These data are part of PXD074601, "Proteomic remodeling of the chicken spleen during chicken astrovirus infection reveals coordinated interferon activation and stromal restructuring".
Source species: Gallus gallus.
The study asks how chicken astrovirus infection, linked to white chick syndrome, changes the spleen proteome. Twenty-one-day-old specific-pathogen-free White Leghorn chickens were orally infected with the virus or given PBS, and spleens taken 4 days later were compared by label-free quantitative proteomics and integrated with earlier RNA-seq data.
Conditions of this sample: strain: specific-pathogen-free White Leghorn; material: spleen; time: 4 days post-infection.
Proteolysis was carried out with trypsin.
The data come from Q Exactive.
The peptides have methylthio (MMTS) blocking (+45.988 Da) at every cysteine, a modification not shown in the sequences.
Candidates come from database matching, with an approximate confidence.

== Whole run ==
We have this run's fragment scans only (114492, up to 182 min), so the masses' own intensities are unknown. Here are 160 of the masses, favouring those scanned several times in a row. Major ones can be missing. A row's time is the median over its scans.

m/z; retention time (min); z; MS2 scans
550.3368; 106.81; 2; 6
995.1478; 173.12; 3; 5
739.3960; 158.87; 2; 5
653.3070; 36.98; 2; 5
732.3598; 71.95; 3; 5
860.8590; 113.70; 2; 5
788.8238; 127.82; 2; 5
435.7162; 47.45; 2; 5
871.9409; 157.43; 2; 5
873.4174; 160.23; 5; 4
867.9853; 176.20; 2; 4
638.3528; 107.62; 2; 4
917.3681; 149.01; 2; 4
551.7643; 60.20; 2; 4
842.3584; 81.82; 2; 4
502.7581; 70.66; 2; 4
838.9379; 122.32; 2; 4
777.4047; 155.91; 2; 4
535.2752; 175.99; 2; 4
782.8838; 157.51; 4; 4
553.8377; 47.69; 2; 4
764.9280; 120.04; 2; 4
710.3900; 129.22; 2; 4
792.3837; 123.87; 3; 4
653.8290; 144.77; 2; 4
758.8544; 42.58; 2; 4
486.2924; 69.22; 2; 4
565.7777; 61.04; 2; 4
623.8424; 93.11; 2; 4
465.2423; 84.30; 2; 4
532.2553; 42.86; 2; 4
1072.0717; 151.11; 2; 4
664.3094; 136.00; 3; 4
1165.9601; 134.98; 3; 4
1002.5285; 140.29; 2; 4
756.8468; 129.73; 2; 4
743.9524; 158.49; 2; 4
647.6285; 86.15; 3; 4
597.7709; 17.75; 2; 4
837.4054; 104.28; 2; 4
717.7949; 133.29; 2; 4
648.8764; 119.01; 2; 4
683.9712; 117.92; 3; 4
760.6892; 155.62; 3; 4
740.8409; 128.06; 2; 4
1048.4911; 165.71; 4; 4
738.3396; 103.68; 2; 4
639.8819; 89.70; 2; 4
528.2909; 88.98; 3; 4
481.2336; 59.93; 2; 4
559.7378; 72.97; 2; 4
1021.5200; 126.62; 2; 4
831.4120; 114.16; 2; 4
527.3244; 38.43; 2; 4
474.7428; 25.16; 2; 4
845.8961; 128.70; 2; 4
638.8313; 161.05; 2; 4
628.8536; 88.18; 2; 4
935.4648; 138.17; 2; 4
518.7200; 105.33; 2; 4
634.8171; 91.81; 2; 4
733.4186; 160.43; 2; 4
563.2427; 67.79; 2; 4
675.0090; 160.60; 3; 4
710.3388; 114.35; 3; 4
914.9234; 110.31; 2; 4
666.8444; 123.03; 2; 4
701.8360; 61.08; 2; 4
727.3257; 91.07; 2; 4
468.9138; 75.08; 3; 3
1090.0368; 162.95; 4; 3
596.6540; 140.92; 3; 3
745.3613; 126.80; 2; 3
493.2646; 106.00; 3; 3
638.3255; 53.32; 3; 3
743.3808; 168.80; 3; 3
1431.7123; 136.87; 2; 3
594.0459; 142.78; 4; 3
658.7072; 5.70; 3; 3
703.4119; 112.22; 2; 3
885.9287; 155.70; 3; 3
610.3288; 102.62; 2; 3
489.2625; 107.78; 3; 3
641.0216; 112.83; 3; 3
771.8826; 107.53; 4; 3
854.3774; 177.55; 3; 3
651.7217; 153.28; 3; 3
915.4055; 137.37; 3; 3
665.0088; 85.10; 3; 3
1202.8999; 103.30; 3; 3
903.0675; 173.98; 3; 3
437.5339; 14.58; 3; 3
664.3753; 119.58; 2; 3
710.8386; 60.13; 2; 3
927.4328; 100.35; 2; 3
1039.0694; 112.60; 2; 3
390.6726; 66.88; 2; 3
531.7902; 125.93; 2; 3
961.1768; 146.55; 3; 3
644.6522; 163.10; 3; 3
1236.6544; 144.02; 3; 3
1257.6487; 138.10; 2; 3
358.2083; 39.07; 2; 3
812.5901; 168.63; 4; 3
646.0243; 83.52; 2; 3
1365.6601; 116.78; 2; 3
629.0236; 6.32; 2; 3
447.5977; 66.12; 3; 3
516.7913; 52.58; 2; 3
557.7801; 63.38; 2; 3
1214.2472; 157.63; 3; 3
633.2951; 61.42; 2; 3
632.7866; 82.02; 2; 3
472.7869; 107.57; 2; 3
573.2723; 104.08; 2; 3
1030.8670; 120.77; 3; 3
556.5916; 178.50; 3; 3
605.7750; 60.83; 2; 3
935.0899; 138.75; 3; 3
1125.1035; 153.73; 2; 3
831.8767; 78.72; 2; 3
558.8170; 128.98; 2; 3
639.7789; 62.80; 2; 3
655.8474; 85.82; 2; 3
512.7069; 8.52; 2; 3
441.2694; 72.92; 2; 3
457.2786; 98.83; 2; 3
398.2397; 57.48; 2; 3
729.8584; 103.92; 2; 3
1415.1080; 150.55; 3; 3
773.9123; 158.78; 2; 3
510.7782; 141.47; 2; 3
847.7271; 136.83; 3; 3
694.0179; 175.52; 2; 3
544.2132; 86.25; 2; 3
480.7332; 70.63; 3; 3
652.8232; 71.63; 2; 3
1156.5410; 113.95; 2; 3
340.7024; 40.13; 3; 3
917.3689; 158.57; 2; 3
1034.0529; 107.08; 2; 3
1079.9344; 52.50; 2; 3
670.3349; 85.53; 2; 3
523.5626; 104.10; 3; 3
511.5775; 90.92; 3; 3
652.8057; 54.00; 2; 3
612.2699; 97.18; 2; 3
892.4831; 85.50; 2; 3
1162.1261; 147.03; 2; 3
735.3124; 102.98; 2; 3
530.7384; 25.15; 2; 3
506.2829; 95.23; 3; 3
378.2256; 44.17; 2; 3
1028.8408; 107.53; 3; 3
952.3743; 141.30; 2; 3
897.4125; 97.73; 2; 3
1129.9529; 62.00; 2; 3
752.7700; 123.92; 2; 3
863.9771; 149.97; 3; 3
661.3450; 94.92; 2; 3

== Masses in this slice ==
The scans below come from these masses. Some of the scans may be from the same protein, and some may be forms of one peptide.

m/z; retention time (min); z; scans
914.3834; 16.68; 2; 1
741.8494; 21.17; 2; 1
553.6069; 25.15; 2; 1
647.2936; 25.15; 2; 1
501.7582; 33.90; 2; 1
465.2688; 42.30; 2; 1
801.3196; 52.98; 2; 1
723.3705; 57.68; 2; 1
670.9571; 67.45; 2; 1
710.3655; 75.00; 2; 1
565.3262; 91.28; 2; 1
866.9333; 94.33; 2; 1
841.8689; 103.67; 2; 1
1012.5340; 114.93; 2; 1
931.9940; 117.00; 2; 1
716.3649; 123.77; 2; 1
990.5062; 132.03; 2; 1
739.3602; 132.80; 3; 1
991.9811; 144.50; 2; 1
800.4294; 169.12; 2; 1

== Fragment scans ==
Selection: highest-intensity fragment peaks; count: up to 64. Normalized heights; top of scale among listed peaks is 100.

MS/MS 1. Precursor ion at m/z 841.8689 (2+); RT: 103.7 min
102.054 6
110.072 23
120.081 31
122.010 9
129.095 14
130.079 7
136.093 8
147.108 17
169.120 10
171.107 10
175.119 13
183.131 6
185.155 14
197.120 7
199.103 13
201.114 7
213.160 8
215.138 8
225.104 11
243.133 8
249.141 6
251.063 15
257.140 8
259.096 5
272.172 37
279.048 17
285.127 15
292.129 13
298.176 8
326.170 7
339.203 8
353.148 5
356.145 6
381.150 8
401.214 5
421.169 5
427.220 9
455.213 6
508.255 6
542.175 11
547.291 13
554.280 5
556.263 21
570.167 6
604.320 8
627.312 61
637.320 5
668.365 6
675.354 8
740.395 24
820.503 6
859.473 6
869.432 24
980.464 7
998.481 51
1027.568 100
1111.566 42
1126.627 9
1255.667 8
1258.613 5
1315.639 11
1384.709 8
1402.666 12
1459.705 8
Ion assignments: [(175.119, "y1"), (272.172, "y2"), (401.214, "y3"), (627.312, "y5"), (740.395, "y6"), (869.432, "y7"), (998.481, "y8"), (1111.566, "y9"), (1258.613, "y10"), (1315.639, "y11"), (1402.666, "y12"), (279.048, "b2"), (570.167, "b5"), (980.464, "y8-H2O"), (122.010, "a1"), (542.175, "a5"), (215.138, "int IE-CO"), (243.133, "int IE"), (292.129, "int SGF"), (356.145, "int PEE"), (421.169, "int ESGF"), (102.054, "immonium E"), (120.081, "immonium F")]
Ranked matches:
1. CESGFIEELPEEPR isolated at M+2, probability 0.99
Protein: E3 ubiquitin-protein ligase RNF126 (RNF126, A0A1D5NZC4)

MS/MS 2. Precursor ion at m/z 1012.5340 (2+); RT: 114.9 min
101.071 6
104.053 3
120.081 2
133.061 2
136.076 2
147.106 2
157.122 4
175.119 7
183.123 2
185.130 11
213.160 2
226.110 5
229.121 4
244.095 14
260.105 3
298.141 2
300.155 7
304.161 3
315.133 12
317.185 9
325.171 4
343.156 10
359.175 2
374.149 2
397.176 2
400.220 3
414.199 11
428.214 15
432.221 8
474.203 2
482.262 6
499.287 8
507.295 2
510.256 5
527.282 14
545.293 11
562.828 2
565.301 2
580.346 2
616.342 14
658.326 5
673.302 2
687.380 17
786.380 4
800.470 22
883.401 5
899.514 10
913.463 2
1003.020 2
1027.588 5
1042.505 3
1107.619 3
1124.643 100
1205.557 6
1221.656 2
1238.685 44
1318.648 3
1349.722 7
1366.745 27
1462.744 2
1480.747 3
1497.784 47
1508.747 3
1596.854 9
Ion assignments: [(175.119, "y1"), (304.161, "y2"), (432.221, "y3"), (616.342, "y5"), (687.380, "y6"), (800.470, "y7"), (1027.588, "y9"), (1124.643, "y10"), (562.828, "y10^2"), (1238.685, "y11"), (1366.745, "y12"), (1497.784, "y13"), (1596.854, "y14"), (185.130, "b2"), (300.155, "b3"), (428.214, "b4"), (527.282, "b5"), (658.326, "b6"), (786.380, "b7"), (1107.619, "y10-NH3"), (1221.656, "y11-NH3"), (1349.722, "y12-NH3"), (1480.747, "y13-NH3"), (510.256, "b5-NH3"), (883.401, "b8-NH3"), (1462.744, "b14-NH3"), (400.220, "a4"), (499.287, "a5"), (213.160, "int VL"), (244.095, "int DQ"), (260.105, "int MQ"), (315.133, "int ADQ"), (359.175, "int QVM"), (374.149, "int MQN"), (414.199, "int ADQV"), (474.203, "int DQVM"), (580.346, "int PQVLAA"), (101.071, "immonium Q"), (104.053, "immonium M")]
Ranked matches:
1. LADQVMQNPQVLAALQER, probability 0.99
Protein: Nucleosome assembly protein 1 like 4 (NAP1L4, A0A8V0ZQR9)
Likely interfering peptide: VEMESQIYEIHEDLMR (2+), giving y7 913.463, y8 1042.505, y9 1205.557, y10 1318.648

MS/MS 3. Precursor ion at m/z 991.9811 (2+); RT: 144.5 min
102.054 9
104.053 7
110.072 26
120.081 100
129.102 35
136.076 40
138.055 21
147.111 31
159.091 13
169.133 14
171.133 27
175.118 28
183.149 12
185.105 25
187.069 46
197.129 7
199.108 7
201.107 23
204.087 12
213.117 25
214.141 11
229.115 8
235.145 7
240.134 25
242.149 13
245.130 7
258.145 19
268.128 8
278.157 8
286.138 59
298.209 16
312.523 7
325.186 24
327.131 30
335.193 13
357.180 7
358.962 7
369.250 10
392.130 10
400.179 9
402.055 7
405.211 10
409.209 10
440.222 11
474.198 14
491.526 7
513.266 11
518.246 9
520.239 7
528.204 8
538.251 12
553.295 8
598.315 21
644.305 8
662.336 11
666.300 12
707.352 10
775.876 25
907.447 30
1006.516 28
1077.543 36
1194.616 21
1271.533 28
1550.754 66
Ion assignments: [(147.111, "y1"), (409.209, "y3"), (538.251, "y4"), (666.300, "y5"), (907.447, "y7"), (1006.516, "y8"), (1077.543, "y9"), (1550.754, "y13"), (775.876, "y13^2"), (187.069, "b2"), (286.138, "b3"), (129.102, "y1-H2O"), (520.239, "y4-H2O"), (268.128, "b3-H2O"), (102.054, "a1"), (258.145, "a3"), (242.149, "int QI"), (245.130, "int FP"), (327.131, "int PDN"), (474.198, "int FPDN"), (644.305, "int PDNFAV"), (120.081, "immonium F")]
Ranked matches:
1. EGVFPDNFAVQIQEFDK, probability 0.99
Protein: CD2 associated protein (CD2AP, A0A8V0XTU4)

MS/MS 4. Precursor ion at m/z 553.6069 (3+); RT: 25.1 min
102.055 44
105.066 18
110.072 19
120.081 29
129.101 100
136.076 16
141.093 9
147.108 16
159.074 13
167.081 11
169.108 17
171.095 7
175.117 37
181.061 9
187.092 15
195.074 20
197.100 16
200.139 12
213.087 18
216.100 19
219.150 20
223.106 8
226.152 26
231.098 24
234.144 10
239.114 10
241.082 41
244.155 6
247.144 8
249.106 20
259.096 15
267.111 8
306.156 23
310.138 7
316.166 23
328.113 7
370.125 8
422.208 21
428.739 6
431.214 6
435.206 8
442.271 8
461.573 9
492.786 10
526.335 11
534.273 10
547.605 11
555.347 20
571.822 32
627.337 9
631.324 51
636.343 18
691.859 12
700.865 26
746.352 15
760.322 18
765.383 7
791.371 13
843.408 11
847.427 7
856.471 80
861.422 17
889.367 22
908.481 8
Ion assignments: [(175.117, "y1"), (306.156, "y2"), (435.206, "y3"), (534.273, "y4"), (631.324, "y5"), (316.166, "y5^2"), (856.471, "y7"), (428.739, "y7^2"), (492.786, "y8^2"), (571.822, "y10^2"), (636.343, "y11^2"), (700.865, "y12^2"), (765.383, "y13^2"), (259.096, "b2"), (627.337, "y11-H2O^2"), (691.859, "y12-H2O^2"), (241.082, "b2-H2O"), (370.125, "b3-H2O"), (102.055, "a1"), (231.098, "a2"), (547.605, "prec-H2O^3"), (200.139, "int AK")]
Ranked matches:
1. EEEESAKPKPVEMR, probability 0.99
Protein: CD2 associated protein (CD2AP, A0A8V0XTU4)

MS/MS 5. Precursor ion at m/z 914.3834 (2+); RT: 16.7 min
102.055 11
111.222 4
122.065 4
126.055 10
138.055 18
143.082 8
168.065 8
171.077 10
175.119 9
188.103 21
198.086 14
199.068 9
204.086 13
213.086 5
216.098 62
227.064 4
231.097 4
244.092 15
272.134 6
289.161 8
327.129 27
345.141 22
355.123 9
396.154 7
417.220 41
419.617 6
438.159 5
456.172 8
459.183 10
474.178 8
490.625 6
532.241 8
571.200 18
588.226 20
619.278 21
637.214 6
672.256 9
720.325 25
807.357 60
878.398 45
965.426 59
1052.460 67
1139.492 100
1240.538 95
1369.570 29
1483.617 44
Ion assignments: [(175.119, "y1"), (289.161, "y2"), (417.220, "y3"), (532.241, "y4"), (619.278, "y5"), (720.325, "y6"), (807.357, "y7"), (878.398, "y8"), (965.426, "y9"), (1052.460, "y10"), (1139.492, "y11"), (1240.538, "y12"), (1369.570, "y13"), (1483.617, "y14"), (216.098, "b2"), (345.141, "b3"), (459.183, "b4"), (588.226, "b5"), (272.134, "y2-NH3"), (198.086, "b2-H2O"), (199.068, "b2-NH3"), (327.129, "b3-H2O"), (571.200, "b5-NH3"), (188.103, "a2"), (213.086, "int TE-H2O"), (231.097, "int TE"), (244.092, "int EN"), (102.055, "immonium E")]
Ranked matches:
1. NTENETSSSASTSDQNR, probability 0.99
Protein: E3 ubiquitin-protein ligase RNF126 (RNF126, A0A1D5NZC4)

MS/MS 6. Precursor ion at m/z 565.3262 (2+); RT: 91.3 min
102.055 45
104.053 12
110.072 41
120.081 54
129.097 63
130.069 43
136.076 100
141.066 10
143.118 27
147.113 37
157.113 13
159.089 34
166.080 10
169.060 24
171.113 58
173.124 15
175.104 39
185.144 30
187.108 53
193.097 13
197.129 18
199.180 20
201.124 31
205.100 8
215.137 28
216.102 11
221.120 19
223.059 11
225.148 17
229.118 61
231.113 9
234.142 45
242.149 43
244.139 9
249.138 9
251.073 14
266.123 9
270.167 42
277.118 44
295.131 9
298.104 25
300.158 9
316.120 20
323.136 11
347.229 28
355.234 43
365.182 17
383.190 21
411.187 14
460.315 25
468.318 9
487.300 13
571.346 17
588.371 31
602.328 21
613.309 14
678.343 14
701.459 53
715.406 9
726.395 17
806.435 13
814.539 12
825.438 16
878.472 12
Ion assignments: [(147.113, "y1"), (234.142, "y2"), (347.229, "y3"), (460.315, "y4"), (588.371, "y5"), (701.459, "y6"), (814.539, "y7"), (316.120, "b3"), (571.346, "y5-NH3"), (169.060, "b2-H2O"), (298.104, "b3-H2O"), (411.187, "b4-H2O"), (102.055, "a1"), (300.158, "int GEI"), (355.234, "int IIQ"), (468.318, "int IIQI")]
Ranked matches:
1. EGEIIQIISK, probability 0.99
Protein: CD2 associated protein (CD2AP, A0A8V0XTU4)

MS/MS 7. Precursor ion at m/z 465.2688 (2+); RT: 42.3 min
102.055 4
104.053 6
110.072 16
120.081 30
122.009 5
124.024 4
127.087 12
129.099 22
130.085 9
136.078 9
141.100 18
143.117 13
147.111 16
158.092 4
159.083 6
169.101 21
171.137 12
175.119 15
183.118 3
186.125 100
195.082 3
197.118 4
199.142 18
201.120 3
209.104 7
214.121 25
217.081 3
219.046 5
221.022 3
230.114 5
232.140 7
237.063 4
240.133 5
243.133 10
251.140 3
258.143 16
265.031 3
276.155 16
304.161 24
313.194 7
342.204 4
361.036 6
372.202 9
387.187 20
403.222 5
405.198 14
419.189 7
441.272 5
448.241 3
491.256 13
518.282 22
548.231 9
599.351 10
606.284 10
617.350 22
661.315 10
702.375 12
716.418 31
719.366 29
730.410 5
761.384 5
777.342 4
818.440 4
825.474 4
Ion assignments: [(147.111, "y1"), (276.155, "y2"), (405.198, "y3"), (518.282, "y4"), (617.350, "y5"), (716.418, "y6"), (214.121, "b2"), (130.085, "y1-NH3"), (258.143, "y2-H2O"), (387.187, "y3-H2O"), (186.125, "a2"), (342.204, "int VIE"), (441.272, "int VVIE"), (102.055, "immonium E")]
Ranked matches:
1. NVVVIEEK, probability 0.99
Protein: Nucleosome assembly protein 1 like 4 (NAP1L4, A0A8V0ZQR9)

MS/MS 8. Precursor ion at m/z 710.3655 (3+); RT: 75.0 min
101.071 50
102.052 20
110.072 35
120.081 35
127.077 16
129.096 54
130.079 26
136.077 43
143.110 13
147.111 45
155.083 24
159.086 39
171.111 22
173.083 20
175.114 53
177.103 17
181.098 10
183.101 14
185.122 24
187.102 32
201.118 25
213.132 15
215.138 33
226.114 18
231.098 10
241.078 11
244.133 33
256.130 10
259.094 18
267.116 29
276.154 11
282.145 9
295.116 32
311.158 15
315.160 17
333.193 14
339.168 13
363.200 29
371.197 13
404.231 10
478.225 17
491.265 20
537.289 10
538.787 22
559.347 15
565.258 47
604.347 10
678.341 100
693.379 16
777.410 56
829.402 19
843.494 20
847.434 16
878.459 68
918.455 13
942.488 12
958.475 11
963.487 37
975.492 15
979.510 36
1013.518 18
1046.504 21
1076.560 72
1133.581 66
Ion assignments: none made
Ranked matches: unassigned
Some peaks fit a peptide that may have been co-isolated: GDIGPTTVLSDSTR (2+), giving y3 363.200, y4 478.225, y5 565.258, y6 678.341, y7 777.410, y8 878.459, y9 979.510, y10 1076.560, y11 1133.581

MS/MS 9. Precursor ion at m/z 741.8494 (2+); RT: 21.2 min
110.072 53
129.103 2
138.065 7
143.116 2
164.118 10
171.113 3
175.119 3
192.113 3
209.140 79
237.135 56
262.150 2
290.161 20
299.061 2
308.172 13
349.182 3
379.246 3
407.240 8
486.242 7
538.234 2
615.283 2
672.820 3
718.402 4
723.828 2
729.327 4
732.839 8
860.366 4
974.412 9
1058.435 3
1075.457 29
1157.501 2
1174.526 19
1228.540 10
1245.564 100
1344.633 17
Ion assignments: none made
Ranked matches: unassigned

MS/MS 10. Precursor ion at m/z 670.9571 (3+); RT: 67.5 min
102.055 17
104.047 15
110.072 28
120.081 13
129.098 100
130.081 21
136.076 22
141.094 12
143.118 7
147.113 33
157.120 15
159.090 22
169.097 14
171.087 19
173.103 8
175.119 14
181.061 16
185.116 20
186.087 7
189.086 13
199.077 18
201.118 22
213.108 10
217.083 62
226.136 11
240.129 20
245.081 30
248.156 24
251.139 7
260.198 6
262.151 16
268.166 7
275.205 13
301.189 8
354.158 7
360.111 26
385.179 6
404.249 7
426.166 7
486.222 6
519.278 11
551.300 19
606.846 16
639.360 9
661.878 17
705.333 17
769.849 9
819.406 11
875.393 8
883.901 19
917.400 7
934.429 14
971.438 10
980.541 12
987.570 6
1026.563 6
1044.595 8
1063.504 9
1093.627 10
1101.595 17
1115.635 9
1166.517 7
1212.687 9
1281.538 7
Ion assignments: [(147.113, "y1"), (275.205, "y2"), (404.249, "y3"), (519.278, "y4"), (819.406, "y6"), (934.429, "y7"), (1166.517, "y9"), (1281.538, "y10"), (705.333, "y11^2"), (769.849, "y12^2"), (883.901, "y14^2"), (245.081, "b2"), (360.111, "b3"), (251.139, "y4-H2O^2"), (917.400, "y7-NH3"), (875.393, "y14-NH3^2"), (217.083, "a2"), (102.055, "immonium E"), (159.090, "immonium W")]
Ranked matches:
1. DEDLEKDTMDNWDEKK, probability 0.99
Protein: Zinc finger CCCH domain-containing protein 15 (ZC3H15, Q5H7N8)

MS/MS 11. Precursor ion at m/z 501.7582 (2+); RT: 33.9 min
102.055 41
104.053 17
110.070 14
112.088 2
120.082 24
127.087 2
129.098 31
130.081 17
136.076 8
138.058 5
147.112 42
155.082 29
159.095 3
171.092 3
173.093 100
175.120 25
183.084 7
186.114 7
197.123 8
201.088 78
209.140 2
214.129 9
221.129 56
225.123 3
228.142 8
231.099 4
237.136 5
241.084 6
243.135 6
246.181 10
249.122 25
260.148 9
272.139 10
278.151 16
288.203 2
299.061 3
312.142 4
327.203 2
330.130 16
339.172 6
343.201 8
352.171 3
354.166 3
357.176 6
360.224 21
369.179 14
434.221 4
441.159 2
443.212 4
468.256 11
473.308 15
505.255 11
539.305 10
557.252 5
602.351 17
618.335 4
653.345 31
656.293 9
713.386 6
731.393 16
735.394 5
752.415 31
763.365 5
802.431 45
Ion assignments: [(147.112, "y1"), (246.181, "y2"), (360.224, "y3"), (473.308, "y4"), (602.351, "y5"), (731.393, "y6"), (802.431, "y7"), (201.088, "b2"), (343.201, "y3-NH3"), (713.386, "y6-H2O"), (173.093, "a2"), (327.203, "int INV"), (330.130, "int EAE"), (357.176, "int EIN"), (443.212, "int AEEI"), (102.055, "immonium E")]
Ranked matches:
1. AEAEEINVK, probability 0.99
Protein: Nucleosome assembly protein 1 like 4 (NAP1L4, A0A8V0ZQR9)

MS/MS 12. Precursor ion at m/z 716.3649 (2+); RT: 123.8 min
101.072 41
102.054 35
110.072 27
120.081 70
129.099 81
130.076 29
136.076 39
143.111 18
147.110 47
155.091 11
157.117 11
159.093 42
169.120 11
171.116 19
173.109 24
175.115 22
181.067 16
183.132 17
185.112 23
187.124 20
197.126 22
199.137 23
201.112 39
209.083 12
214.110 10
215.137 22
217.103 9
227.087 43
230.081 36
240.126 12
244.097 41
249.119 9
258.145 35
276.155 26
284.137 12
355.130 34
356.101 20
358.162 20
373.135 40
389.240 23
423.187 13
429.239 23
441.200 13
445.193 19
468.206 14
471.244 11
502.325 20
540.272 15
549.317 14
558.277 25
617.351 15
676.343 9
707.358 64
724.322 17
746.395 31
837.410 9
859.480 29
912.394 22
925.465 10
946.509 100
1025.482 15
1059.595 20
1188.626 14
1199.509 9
Ion assignments: [(276.155, "y2"), (389.240, "y3"), (502.325, "y4"), (617.351, "y5"), (746.395, "y6"), (859.480, "y7"), (946.509, "y8"), (1059.595, "y9"), (1188.626, "y10"), (373.135, "b3"), (258.145, "y2-H2O"), (355.130, "b3-H2O"), (468.206, "b4-H2O"), (912.394, "b8-H2O"), (1025.482, "b9-H2O"), (101.072, "a1"), (707.358, "prec-H2O^2"), (358.162, "int DEI"), (445.193, "int DEIS"), (471.244, "int LEDL"), (102.054, "immonium E")]
Ranked matches:
1. QDEISLEDLIEK, probability 0.99
Protein: Zinc finger CCCH domain-containing protein 15 (ZC3H15, Q5H7N8)

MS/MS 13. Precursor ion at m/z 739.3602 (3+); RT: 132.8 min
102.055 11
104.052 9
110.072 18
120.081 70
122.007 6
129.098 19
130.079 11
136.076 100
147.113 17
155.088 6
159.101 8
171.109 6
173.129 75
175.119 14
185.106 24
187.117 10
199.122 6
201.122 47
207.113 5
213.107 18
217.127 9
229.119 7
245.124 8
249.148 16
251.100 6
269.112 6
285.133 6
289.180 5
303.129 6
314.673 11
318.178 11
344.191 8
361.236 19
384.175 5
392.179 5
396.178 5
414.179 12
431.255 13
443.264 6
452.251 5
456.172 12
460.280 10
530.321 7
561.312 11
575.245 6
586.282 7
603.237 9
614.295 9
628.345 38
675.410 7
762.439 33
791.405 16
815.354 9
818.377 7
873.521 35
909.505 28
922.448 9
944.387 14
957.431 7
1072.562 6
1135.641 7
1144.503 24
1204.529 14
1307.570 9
Ion assignments: [(147.113, "y1"), (675.410, "y6"), (762.439, "y7"), (909.505, "y8"), (1072.562, "y9"), (201.122, "b2"), (614.295, "b5"), (818.377, "b7"), (1144.503, "b10"), (1307.570, "b11"), (173.129, "a2"), (285.133, "int FH"), (303.129, "int SNT"), (414.179, "int EFH"), (102.055, "immonium E"), (110.072, "immonium H"), (120.081, "immonium F"), (136.076, "immonium Y")]
Ranked matches:
1. SLEFHFGPNDYFSNTVLTK, probability 0.90
Protein: Nucleosome assembly protein 1 like 4 (NAP1L4, A0A8V0ZQR9)

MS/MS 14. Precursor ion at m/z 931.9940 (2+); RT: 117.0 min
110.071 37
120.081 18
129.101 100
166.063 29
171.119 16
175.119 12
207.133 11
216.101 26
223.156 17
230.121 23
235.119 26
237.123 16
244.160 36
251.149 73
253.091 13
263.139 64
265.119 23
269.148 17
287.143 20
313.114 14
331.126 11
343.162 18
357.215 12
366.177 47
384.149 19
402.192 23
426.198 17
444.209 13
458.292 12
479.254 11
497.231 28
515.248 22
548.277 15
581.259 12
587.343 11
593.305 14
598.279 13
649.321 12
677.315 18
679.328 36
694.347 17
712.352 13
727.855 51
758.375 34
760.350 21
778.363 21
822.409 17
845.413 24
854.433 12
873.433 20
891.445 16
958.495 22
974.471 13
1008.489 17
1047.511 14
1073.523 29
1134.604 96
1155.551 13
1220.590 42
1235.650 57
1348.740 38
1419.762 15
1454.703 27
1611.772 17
Ion assignments: [(458.292, "y4"), (587.343, "y5"), (1134.604, "y10"), (1235.650, "y11"), (1348.740, "y12"), (1419.762, "y13"), (343.162, "b3"), (444.209, "b4"), (515.248, "b5"), (129.101, "y1-H2O"), (426.198, "b4-H2O"), (497.231, "b5-H2O"), (712.352, "b7-NH3"), (313.114, "int DNT-H2O"), (331.126, "int DNT"), (677.315, "int PSSYIE")]
Ranked matches:
1. LDNTALTPSSYIETLPK, probability 0.90
Protein: Nucleosome assembly protein 1 like 4 (NAP1L4, A0A8V0ZQR9)

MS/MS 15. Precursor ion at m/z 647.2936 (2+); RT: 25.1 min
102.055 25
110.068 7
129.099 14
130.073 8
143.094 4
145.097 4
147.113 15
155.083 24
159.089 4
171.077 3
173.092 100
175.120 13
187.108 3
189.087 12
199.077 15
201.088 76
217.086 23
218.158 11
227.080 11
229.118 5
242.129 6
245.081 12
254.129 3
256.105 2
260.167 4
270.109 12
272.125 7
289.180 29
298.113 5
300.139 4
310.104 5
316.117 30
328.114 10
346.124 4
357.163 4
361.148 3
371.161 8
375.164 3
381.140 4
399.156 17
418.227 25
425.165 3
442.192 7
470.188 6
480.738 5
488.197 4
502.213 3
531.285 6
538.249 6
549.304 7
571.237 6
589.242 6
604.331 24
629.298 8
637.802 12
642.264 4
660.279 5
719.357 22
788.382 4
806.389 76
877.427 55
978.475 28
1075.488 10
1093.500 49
Ion assignments: [(147.113, "y1"), (418.227, "y4"), (604.331, "y6"), (719.357, "y7"), (806.389, "y8"), (877.427, "y9"), (978.475, "y10"), (1093.500, "y11"), (201.088, "b2"), (316.117, "b3"), (488.197, "b5"), (788.382, "y8-H2O"), (480.738, "y10-H2O^2"), (1075.488, "y11-H2O"), (538.249, "y11-H2O^2"), (470.188, "b5-H2O"), (173.092, "a2"), (187.108, "int SV"), (229.118, "int VE"), (272.125, "int EAA"), (328.114, "int EDT-H2O"), (346.124, "int EDT"), (102.055, "immonium E")]
Ranked matches:
1. AEDTASDSVEAAK, probability 0.99
Protein: Nucleosome assembly protein 1 like 4 (NAP1L4, A0A8V0ZQR9)

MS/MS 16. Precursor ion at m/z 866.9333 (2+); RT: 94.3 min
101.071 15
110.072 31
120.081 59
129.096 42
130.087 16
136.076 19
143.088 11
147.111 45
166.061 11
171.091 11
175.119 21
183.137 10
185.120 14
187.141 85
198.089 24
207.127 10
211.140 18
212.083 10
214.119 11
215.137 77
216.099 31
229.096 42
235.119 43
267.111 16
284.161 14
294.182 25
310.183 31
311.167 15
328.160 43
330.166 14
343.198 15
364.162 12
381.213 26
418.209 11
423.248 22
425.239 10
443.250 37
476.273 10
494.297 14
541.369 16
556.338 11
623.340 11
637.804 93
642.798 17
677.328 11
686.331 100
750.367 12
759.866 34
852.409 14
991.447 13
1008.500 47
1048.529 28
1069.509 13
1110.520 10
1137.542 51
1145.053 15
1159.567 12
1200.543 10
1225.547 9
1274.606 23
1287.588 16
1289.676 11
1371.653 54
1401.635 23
Ion assignments: [(147.111, "y1"), (294.182, "y2"), (381.213, "y3"), (494.297, "y4"), (623.340, "y5"), (852.409, "y7"), (1008.500, "y9"), (1137.542, "y10"), (1274.606, "y11"), (637.804, "y11^2"), (1371.653, "y12"), (686.331, "y12^2"), (759.866, "y13^2"), (215.137, "b2"), (1110.520, "b10"), (130.087, "y1-NH3"), (677.328, "y12-H2O^2"), (187.141, "a2"), (214.119, "int VN"), (235.119, "int PH"), (267.111, "int HE"), (330.166, "int ELS"), (364.162, "int PHE"), (110.072, "immonium H"), (120.081, "immonium F")]
Ranked matches:
1. TIFPHEGVNDELSFK, probability 0.99
Protein: CD2 associated protein (CD2AP, A0A8V0XTU4)

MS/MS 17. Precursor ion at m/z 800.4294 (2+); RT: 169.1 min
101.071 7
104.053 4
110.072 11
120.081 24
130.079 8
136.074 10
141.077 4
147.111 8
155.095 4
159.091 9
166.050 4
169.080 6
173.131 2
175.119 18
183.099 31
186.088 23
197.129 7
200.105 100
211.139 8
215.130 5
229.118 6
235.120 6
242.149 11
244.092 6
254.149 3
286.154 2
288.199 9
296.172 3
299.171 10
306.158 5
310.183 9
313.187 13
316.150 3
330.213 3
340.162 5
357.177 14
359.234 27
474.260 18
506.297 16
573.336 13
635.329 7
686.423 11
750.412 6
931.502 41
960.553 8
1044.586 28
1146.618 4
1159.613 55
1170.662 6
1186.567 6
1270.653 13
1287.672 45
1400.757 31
Ion assignments: [(175.119, "y1"), (573.336, "y5"), (686.423, "y6"), (931.502, "y8"), (1044.586, "y9"), (1159.613, "y10"), (1287.672, "y11"), (1400.757, "y12"), (200.105, "b2"), (313.187, "b3"), (1270.653, "y11-NH3"), (635.329, "y11-H2O^2"), (229.118, "int DL"), (242.149, "int QI"), (244.092, "int QD"), (357.177, "int IQD"), (101.071, "immonium Q"), (104.053, "immonium M")]
Ranked matches:
1. AQIQDLMNLVDALR, probability 0.99
Protein: CD2 associated protein (CD2AP, A0A8V0XTU4)

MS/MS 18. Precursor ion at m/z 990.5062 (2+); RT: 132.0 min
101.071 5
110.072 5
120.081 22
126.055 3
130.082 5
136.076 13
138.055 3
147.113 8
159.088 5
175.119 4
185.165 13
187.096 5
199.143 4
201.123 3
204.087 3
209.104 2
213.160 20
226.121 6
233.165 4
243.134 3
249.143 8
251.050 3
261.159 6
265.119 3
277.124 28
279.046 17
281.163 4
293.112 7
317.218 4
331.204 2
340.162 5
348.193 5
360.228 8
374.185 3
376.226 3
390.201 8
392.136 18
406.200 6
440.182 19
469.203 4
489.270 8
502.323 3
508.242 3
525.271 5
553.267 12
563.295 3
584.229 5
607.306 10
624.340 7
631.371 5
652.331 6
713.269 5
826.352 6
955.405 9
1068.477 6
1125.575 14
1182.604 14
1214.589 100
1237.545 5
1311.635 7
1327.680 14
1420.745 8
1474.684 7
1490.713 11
Ion assignments: [(147.113, "y1"), (502.323, "y4"), (631.371, "y5"), (1214.589, "y10"), (1327.680, "y11"), (213.160, "b2"), (360.228, "b3"), (489.270, "b4"), (652.331, "b5"), (185.165, "a2"), (624.340, "a5"), (226.121, "int PQ"), (233.165, "int LF-CO"), (243.134, "int EL"), (261.159, "int LF"), (265.119, "int EY-CO"), (293.112, "int EY"), (340.162, "int PQN"), (390.201, "int LFE"), (406.200, "int EYL"), (440.182, "int FEY"), (469.203, "int PQNE"), (553.267, "int LFEY"), (584.229, "int PQNED"), (713.269, "int PQNEDE"), (101.071, "immonium Q"), (120.081, "immonium F"), (136.076, "immonium Y")]
Ranked matches:
1. VLFEYLPQNEDELELK isolated at M+1, probability 0.99
Protein: CD2 associated protein (CD2AP, A0A8V0XTU4)

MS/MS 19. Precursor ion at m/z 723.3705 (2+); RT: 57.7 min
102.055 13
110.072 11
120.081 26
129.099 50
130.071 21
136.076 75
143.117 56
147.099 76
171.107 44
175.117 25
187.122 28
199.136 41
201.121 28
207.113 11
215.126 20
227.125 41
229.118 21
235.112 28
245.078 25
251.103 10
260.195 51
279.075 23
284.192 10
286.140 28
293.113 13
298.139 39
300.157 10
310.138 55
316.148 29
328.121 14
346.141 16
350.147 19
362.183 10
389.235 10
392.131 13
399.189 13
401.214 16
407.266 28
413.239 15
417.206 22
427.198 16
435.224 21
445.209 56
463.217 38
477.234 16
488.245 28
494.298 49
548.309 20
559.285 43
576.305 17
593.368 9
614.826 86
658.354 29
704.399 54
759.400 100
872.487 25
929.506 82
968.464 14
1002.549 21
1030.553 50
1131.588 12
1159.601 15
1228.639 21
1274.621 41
Ion assignments: [(175.117, "y1"), (401.214, "y3"), (488.245, "y4"), (559.285, "y5"), (658.354, "y6"), (759.400, "y7"), (872.487, "y8"), (929.506, "y9"), (1030.553, "y10"), (1159.601, "y11"), (1274.621, "y12"), (286.140, "b3"), (143.117, "a2"), (102.055, "immonium E")]
Ranked matches:
1. AVDETGITVASPER isolated at M+1, probability 0.99
Protein: Zinc finger CCCH domain-containing protein 15 (ZC3H15, Q5H7N8)

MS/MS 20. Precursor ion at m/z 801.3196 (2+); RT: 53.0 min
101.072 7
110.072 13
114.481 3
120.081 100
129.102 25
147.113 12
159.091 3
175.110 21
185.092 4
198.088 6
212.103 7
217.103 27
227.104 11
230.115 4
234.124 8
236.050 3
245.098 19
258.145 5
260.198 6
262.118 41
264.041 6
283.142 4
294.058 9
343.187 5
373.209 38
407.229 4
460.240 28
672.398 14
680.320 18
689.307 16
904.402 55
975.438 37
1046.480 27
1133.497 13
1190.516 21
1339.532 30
Ion assignments: [(147.113, "y1"), (373.209, "y3"), (460.240, "y4"), (689.307, "y6"), (904.402, "y8"), (975.438, "y9"), (1046.480, "y10"), (1133.497, "y11"), (1339.532, "y13"), (262.118, "b2"), (129.102, "y1-H2O"), (258.145, "y2-H2O"), (234.124, "a2"), (185.092, "int SP"), (212.103, "int SAA-H2O"), (227.104, "int PE"), (230.115, "int SAA"), (294.058, "int CGS"), (101.072, "immonium Q"), (120.081, "immonium F")]
Ranked matches:
1. FNCGSAASQNDSPEK isolated at M+1, probability 0.99
Protein: CD2 associated protein (CD2AP, A0A8V0XTU4)

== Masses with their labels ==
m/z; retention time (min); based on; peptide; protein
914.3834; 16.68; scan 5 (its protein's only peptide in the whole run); NTENETSSSASTSDQNR; RNF126 (rests on one peptide)
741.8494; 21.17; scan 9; unassigned; -
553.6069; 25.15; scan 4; EEEESAKPKPVEMR; CD2AP
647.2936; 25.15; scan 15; AEDTASDSVEAAK; NAP1L4
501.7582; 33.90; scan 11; AEAEEINVK; NAP1L4
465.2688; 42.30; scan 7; NVVVIEEK; NAP1L4
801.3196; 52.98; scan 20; FNCGSAASQNDSPEK isolated at M+1; CD2AP
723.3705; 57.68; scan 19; AVDETGITVASPER isolated at M+1; ZC3H15
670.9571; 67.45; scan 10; DEDLEKDTMDNWDEKK; ZC3H15
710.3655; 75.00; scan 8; unassigned; -
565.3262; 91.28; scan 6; EGEIIQIISK; CD2AP
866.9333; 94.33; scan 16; TIFPHEGVNDELSFK; CD2AP
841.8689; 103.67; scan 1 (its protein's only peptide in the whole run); CESGFIEELPEEPR isolated at M+2; RNF126 (rests on one peptide)
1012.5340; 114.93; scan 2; LADQVMQNPQVLAALQER; NAP1L4
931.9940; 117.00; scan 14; LDNTALTPSSYIETLPK; NAP1L4
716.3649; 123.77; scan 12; QDEISLEDLIEK; ZC3H15
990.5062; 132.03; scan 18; VLFEYLPQNEDELELK isolated at M+1; CD2AP
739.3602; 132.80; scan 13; SLEFHFGPNDYFSNTVLTK; NAP1L4
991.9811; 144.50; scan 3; EGVFPDNFAVQIQEFDK; CD2AP
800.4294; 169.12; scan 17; AQIQDLMNLVDALR; CD2AP

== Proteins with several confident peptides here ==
- Scans 1 and 5: 2 peptides of E3 ubiquitin-protein ligase RNF126 (RNF126, A0A1D5NZC4). These scans cover residues 105-135 of its 385 residues.
- Scans 2, 7, 11, 13, 14 and 15: 6 peptides of Nucleosome assembly protein 1 like 4 (NAP1L4, A0A8V0ZQR9). These scans cover residues 57-69, 78-112, 190-206 and 254-272 of its 424 residues.
- Scans 3, 4, 6, 16, 17, 18 and 20: 7 peptides of CD2 associated protein (CD2AP, A0A8V0XTU4). These scans cover residues 183-198, 353-377, 393-409, 585-599, 606-619 and 663-676 of its 714 residues.
- Scans 10, 12 and 19: 3 peptides of Zinc finger CCCH domain-containing protein 15 (ZC3H15, Q5H7N8). These scans cover residues 143-158, 228-239 and 343-356 of its 429 residues.